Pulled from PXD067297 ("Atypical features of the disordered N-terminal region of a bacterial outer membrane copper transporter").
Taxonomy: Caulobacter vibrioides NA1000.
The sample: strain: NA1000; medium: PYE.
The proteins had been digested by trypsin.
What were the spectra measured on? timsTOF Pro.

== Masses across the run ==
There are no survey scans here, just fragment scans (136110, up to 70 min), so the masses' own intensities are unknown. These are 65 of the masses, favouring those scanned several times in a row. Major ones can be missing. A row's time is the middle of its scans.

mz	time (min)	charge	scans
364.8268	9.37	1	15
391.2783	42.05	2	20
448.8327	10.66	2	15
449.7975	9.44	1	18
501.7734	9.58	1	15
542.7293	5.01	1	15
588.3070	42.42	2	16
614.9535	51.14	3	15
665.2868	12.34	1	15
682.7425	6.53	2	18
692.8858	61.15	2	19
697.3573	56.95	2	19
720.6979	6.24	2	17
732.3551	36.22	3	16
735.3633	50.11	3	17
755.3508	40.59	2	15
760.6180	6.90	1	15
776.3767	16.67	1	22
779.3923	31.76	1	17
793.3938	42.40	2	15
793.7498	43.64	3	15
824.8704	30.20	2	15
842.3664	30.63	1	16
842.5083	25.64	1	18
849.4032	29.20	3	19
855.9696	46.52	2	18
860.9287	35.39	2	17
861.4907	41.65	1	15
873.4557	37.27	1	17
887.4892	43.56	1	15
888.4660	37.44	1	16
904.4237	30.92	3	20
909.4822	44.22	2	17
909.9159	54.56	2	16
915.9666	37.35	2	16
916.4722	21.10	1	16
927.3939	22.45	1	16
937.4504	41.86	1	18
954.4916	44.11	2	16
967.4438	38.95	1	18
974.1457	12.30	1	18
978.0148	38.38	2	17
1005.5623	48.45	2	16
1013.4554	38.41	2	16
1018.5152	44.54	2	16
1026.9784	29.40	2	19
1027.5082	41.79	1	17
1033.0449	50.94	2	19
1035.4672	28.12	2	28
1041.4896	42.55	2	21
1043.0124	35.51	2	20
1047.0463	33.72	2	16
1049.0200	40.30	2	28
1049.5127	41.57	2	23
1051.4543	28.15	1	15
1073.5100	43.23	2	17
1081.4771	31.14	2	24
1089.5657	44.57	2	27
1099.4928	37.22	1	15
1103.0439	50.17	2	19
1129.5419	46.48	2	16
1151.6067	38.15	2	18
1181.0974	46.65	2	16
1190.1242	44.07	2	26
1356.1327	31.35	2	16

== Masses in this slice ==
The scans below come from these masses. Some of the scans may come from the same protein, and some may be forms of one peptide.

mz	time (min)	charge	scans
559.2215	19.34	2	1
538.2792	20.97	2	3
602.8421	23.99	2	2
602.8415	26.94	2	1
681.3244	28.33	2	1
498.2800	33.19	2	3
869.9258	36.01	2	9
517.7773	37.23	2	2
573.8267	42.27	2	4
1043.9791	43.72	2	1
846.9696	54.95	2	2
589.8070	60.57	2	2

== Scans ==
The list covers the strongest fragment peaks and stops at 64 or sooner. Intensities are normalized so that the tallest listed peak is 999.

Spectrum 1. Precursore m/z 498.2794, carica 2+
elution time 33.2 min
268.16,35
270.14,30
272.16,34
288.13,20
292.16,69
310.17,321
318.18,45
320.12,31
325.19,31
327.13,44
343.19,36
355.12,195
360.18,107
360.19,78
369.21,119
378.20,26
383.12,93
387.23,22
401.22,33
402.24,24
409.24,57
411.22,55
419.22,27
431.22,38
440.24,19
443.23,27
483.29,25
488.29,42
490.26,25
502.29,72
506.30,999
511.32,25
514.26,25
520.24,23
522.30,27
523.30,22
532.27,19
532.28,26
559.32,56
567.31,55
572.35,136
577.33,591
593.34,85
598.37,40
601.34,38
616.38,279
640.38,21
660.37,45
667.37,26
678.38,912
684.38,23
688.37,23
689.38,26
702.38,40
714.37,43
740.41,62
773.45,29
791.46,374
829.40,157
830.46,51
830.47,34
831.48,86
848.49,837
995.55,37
Ions assigned: 268.16 is internal-APV | 270.14 is internal-TAP | 292.16 is y2-H2O | 310.17 is y2 | 318.18 is b3 | 343.19 is internal-GLTA | 360.19 is internal-PVY | 369.21 is internal-TAPV | 387.23 is y7-H2O++ | 401.22 is b4-H2O | 409.24 is y3 | 419.22 is b4 | 431.22 is internal-APVY | 490.26 is b5 | 506.30 is y4 | 577.33 is y5 | 660.37 is y6-H2O | 678.38 is y6 | 773.45 is y7-H2O | 791.46 is y7 | 830.47 is y8-H2O | 848.49 is y8 | 995.55 is prec
Rank 1: FGLTAPVYK
ID confidence: 99%

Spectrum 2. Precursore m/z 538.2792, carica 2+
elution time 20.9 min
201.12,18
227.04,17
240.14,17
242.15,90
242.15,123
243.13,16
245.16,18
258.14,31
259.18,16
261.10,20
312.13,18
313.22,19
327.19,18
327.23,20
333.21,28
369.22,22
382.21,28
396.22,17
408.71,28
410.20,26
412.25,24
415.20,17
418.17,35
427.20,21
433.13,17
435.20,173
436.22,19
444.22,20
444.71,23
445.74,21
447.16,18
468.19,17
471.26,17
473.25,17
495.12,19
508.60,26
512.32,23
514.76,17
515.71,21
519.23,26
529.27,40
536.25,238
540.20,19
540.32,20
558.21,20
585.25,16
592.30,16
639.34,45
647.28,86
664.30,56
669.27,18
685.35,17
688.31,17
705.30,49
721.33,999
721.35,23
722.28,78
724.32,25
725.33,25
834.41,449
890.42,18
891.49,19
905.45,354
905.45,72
Ions assigned: 242.15 is b3 | 258.14 is y2-NH3 | 408.71 is y7-H2O++ | 412.25 is b5 | 418.17 is y3-NH3 | 435.20 is y3 | 444.22 is y8-H2O++ | 444.71 is y8-NH3++ | 447.16 is internal-GQTC[Carbamidomethyl] | 512.32 is a6 | 529.27 is prec-H2O++ | 536.25 is y4 | 540.32 is b6 | 647.28 is y5-NH3 | 664.30 is y5 | 721.33 is y6 | 834.41 is y7 | 905.45 is y8
Rank 1: GIALGQTC[Carbamidomethyl]QK
ID confidence: 99%

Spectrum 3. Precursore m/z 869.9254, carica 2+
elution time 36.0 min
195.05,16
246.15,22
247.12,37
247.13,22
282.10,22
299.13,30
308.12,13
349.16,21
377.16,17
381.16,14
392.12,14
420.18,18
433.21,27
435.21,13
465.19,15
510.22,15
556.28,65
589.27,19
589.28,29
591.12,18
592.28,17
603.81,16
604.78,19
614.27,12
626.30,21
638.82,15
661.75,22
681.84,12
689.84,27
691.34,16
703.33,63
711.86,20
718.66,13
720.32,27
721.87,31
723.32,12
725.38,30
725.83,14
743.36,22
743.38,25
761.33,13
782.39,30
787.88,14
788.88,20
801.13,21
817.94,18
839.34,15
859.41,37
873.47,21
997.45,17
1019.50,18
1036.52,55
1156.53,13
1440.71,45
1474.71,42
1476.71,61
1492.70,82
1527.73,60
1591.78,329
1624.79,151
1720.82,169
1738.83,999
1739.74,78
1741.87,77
Ions assigned: 247.13 is y2 | 282.10 is b3-NH3 | 299.13 is b3 | 433.21 is internal-SPTF | 589.28 is y6 | 626.30 is b6-H2O | 703.33 is y7 | 711.86 is y14-H2O++ | 743.36 is b7 | 787.88 is b16-NH3++ | 859.41 is y9 | 1019.50 is b10-NH3 | 1036.52 is b10 | 1440.71 is y14 | 1474.71 is b15-H2O | 1492.70 is b15 | 1527.73 is y15 | 1591.78 is b16 | 1624.79 is y16 | 1738.83 is prec
Rank 1: NPSPTFVHGVNGLGDVE
ID confidence: 99%

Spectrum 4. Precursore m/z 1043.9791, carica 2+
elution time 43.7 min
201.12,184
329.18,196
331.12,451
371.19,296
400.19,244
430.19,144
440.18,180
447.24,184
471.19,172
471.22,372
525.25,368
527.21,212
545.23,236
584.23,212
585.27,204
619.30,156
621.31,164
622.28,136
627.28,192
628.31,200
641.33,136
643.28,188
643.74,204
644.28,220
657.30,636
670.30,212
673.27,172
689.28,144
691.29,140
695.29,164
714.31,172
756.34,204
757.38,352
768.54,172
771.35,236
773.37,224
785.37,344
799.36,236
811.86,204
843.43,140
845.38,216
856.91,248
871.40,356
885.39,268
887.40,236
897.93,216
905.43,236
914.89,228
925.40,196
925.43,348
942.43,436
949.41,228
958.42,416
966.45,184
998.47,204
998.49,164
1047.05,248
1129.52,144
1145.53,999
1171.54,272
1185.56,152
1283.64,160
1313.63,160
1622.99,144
Ions assigned: 201.12 is a2 | 371.19 is internal-AADI | 400.19 is b4 | 430.19 is internal-VSDQ | 471.22 is b5 | 619.30 is y6 | 657.30 is b6 | 871.40 is b8 | 925.40 is b9-NH3 | 942.43 is b9 | 949.41 is y9 | 1145.53 is y11
Rank 1: DINGAWVDAPVSDQTAADIE
ID confidence: 90%

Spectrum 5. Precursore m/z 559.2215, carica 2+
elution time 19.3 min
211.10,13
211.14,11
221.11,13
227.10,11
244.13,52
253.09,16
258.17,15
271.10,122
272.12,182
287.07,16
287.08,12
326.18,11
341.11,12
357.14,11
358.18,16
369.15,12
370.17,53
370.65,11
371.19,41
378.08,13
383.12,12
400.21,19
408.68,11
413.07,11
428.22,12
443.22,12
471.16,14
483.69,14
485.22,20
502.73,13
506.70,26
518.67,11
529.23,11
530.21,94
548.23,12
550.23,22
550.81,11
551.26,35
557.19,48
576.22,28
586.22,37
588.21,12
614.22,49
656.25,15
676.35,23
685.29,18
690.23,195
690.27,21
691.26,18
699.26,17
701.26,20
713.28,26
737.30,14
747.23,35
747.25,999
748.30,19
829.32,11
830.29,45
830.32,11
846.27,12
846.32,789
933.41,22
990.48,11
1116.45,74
Ions assigned: 244.13 is a3 | 253.09 is y2-H2O | 271.10 is y2 | 272.12 is b3 | 370.17 is y3 | 371.19 is b4 | 428.22 is b5 | 530.21 is y4 | 690.23 is y5 | 747.25 is y6 | 829.32 is b8-H2O | 846.32 is y7
Rank 1: DGVVGC[Carbamidomethyl]C[Carbamidomethyl]VHD
ID confidence: 99%

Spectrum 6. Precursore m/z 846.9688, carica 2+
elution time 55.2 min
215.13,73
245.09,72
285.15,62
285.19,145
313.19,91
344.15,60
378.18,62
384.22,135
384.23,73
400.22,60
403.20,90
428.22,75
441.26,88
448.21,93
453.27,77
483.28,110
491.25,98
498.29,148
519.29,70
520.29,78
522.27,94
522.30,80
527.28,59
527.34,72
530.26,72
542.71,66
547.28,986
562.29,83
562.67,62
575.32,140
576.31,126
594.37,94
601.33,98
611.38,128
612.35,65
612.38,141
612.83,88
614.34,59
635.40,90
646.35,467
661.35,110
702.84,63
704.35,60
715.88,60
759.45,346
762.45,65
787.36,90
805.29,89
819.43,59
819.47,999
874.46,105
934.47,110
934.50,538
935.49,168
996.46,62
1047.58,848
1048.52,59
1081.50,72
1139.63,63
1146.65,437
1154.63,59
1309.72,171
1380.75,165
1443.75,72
Ions assigned: 313.19 is b4 | 384.23 is b5 | 491.25 is internal-YVID | 519.29 is a6 | 522.30 is y4 | 547.28 is b6 | 646.35 is b7 | 819.47 is y7 | 874.46 is b9 | 934.50 is y8 | 1047.58 is y9 | 1146.65 is y10 | 1309.72 is y11 | 1380.75 is y12
Rank 1: AAAVAYVIDPSLFTVR
ID confidence: 90%

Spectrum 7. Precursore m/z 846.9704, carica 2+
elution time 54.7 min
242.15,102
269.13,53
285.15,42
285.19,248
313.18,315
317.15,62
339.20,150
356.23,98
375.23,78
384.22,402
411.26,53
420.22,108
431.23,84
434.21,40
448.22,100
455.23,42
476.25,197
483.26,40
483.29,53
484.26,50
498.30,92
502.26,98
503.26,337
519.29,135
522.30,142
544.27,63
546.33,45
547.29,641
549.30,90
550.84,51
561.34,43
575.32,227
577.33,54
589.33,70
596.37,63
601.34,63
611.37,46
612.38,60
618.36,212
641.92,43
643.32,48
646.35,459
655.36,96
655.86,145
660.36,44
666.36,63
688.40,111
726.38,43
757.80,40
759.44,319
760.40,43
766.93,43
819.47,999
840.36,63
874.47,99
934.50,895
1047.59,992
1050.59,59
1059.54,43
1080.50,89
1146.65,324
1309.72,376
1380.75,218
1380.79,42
Same precursor as scan 6 and at about the same time. Recurring here: that scan's b9, y4, y7, y8, y9, y10, y11 and y12.
Ions assigned: 242.15 is internal-AAV | 313.18 is b4 | 356.23 is a5 | 375.23 is y3 | 384.22 is b5 | 519.29 is a6 | 522.30 is y4 | 547.29 is b6 | 618.36 is y5-NH3 | 646.35 is b7 | 655.36 is y11++ | 655.86 is y11++ iso1 | 759.44 is b8 | 766.93 is y14-H2O++ | 819.47 is y7 | 874.47 is b9 | 934.50 is y8 | 1047.59 is y9 | 1146.65 is y10 | 1309.72 is y11 | 1380.75 is y12
Rank 1: AAAVAYVIDPSLFTVR
ID confidence: 99%

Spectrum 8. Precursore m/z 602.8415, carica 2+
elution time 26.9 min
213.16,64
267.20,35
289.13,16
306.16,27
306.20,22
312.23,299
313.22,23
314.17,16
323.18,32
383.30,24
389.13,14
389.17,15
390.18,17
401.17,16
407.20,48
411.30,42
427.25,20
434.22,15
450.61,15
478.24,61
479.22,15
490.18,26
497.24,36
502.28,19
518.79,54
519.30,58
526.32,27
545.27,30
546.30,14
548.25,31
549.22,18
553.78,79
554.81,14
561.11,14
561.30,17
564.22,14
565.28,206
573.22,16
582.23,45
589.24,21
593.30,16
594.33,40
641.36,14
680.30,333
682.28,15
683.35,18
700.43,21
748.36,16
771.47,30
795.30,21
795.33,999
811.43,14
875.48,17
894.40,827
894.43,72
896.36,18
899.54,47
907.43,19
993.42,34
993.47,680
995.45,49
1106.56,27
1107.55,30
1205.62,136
Ions assigned: 306.16 is b3 | 434.22 is b4 | 518.79 is y9++ | 594.33 is prec-NH3++ | 700.43 is y6 | 771.47 is y7 | 899.54 is y8
Rank 1: PAHQAIIDLAR
ID confidence: 50%
Next best: other (50%)

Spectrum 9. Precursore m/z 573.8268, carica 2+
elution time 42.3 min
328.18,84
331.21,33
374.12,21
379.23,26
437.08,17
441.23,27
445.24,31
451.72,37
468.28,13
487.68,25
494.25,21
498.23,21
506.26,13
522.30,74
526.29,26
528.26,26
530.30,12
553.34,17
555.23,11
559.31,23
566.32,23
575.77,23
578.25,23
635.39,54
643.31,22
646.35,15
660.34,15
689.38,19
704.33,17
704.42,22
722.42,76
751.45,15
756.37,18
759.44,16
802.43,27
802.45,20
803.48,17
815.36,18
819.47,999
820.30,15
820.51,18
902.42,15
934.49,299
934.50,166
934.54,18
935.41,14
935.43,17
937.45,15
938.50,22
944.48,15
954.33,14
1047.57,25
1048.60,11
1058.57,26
Compared with scan 6, the neutral mass is about 546.28 Da lighter. Recurring here: that scan's y4, y7, y8 and y9. Moved by the same mass: scan 6's b9 to 328.18 (b3 here).
Ions assigned: 328.18 is b3 | 445.24 is internal-PSLF | 494.25 is b5-H2O | 522.30 is y4 | 635.39 is y5 | 704.42 is y6-H2O | 722.42 is y6 | 802.45 is y7-NH3 | 819.47 is y7 | 934.50 is y8 | 1047.57 is y9
Rank 1: VIDPSLFTVR
ID confidence: 99%

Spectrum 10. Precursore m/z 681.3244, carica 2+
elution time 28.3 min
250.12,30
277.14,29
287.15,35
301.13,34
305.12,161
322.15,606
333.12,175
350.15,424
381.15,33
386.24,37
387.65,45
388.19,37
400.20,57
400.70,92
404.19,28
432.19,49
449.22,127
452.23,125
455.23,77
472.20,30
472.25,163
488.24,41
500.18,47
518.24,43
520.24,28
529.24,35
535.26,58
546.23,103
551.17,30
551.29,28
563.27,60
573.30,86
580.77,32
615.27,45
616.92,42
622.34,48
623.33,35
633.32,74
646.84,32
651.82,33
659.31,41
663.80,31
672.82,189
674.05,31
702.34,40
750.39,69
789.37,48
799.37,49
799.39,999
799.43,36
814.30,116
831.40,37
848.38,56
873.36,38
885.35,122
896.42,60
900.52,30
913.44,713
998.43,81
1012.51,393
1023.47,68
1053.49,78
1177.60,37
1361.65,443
Ions assigned: 287.15 is y5++ | 322.15 is a2 | 350.15 is b2 | 400.20 is y7++ | 449.22 is b3 | 455.23 is y4-NH3 | 472.25 is y4 | 535.26 is a4 | 546.23 is b4-NH3 | 563.27 is b4 | 573.30 is y5 | 672.82 is prec-NH3++ | 702.34 is y6 | 789.37 is b6 | 799.39 is y7 | 896.42 is y8-NH3 | 913.44 is y8 | 1012.51 is y9 | 1361.65 is prec
Rank 1: WYVNPETPAER
ID confidence: 99%

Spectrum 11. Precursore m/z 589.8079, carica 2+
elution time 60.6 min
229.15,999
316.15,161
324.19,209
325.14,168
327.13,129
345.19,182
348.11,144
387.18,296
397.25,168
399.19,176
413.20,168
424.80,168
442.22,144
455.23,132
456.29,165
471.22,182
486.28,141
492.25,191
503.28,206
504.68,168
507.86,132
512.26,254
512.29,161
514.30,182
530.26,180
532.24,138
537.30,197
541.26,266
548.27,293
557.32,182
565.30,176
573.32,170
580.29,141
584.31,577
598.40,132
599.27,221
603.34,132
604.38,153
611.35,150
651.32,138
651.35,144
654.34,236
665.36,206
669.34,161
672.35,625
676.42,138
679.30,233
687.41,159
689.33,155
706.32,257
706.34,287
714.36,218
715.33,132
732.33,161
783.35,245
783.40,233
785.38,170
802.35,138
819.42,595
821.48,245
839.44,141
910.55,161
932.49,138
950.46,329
Ions assigned: 229.15 is y2 | 316.15 is internal-SLD | 387.18 is b4 | 654.34 is b7-H2O | 672.35 is b7 | 819.42 is b8 | 950.46 is b9
Rank 1: ASLDTLAFMPL
ID confidence: 50%
Next best: other (50%)

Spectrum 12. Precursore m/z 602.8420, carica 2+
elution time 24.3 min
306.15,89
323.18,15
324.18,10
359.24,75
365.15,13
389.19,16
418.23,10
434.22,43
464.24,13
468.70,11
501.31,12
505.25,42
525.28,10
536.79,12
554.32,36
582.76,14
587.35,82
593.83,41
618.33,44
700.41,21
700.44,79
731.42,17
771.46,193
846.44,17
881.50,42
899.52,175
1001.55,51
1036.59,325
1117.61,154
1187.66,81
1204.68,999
Ions assigned: 306.15 is b3 | 359.24 is y3 | 434.22 is b4 | 505.25 is b5 | 554.32 is y10++ | 587.35 is y5 | 593.83 is prec-H2O++ | 618.33 is b6 | 700.44 is y6 | 731.42 is b7 | 771.46 is y7 | 846.44 is b8 | 881.50 is y8-H2O | 899.52 is y8 | 1036.59 is y9 | 1204.68 is prec
Rank 1: PAHQAIIDLAR
ID confidence: 99%

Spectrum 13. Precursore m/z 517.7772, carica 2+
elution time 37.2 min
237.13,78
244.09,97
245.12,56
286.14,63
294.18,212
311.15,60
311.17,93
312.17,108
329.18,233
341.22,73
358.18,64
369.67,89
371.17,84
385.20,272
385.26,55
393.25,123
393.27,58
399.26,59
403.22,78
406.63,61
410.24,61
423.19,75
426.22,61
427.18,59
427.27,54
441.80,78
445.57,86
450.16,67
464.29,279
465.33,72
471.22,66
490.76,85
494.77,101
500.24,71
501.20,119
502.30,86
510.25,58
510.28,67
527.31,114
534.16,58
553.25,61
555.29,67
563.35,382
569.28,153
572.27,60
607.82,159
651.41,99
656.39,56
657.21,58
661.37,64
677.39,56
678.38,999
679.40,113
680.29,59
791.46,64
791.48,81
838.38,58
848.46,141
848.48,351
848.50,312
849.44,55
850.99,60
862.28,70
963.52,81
Ions assigned: 244.09 is b3 | 385.20 is internal-GLN[Deamidated]V | 393.25 is y3 | 464.29 is y4 | 563.35 is y5 | 678.38 is y6 | 791.46 is y7 | 848.48 is y8 | 963.52 is y9
Rank 1: ADGLN[Deamidated]VAVFK
ID confidence: 99%

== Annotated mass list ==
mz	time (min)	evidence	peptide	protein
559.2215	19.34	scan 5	DGVVGC[Carbamidomethyl]C[Carbamidomethyl]VHD	Inosine-uridine nucleoside N-ribohydrolase (A0A0H3CBA8)
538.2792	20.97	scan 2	GIALGQTC[Carbamidomethyl]QK	Inosine-uridine nucleoside N-ribohydrolase (A0A0H3CBA8)
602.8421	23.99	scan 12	PAHQAIIDLAR	Inosine-uridine nucleoside N-ribohydrolase (A0A0H3CBA8)
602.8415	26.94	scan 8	PAHQAIIDLAR (only a guess)	Inosine-uridine nucleoside N-ribohydrolase (A0A0H3CBA8), if the peptide is right
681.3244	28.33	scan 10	WYVNPETPAER	DUF3576 domain-containing protein (A0A0H3CEJ8)
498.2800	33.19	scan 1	FGLTAPVYK	Inosine-uridine nucleoside N-ribohydrolase (A0A0H3CBA8)
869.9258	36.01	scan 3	NPSPTFVHGVNGLGDVE	Inosine-uridine nucleoside N-ribohydrolase (A0A0H3CBA8)
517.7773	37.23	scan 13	ADGLN[Deamidated]VAVFK	DUF3576 domain-containing protein (A0A0H3CEJ8)
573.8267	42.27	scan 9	VIDPSLFTVR	Inosine-uridine nucleoside N-ribohydrolase (A0A0H3CBA8)
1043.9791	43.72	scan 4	DINGAWVDAPVSDQTAADIE	DUF3576 domain-containing protein (A0A0H3CEJ8)
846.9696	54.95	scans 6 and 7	AAAVAYVIDPSLFTVR	Inosine-uridine nucleoside N-ribohydrolase (A0A0H3CBA8)
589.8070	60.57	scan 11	ASLDTLAFMPL (uncertain)	DUF3576 domain-containing protein (A0A0H3CEJ8), if the peptide is right

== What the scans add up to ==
- Scans 1, 2, 3, 5, 6, 7, 9 and 12: 7 peptides of Inosine-uridine nucleoside N-ribohydrolase (CCNA_02698, A0A0H3CBA8). These scans cover residues 58-66, 77-93, 106-116, 238-263 and 273-282 of its 323 residues. Scan 8 may belong here too.
- Scans 4, 10 and 13: 3 peptides of DUF3576 domain-containing protein (CCNA_03864, A0A0H3CEJ8). These scans cover residues 102-112, 126-135 and 139-158 of its 175 residues. Scan 11 may belong here too.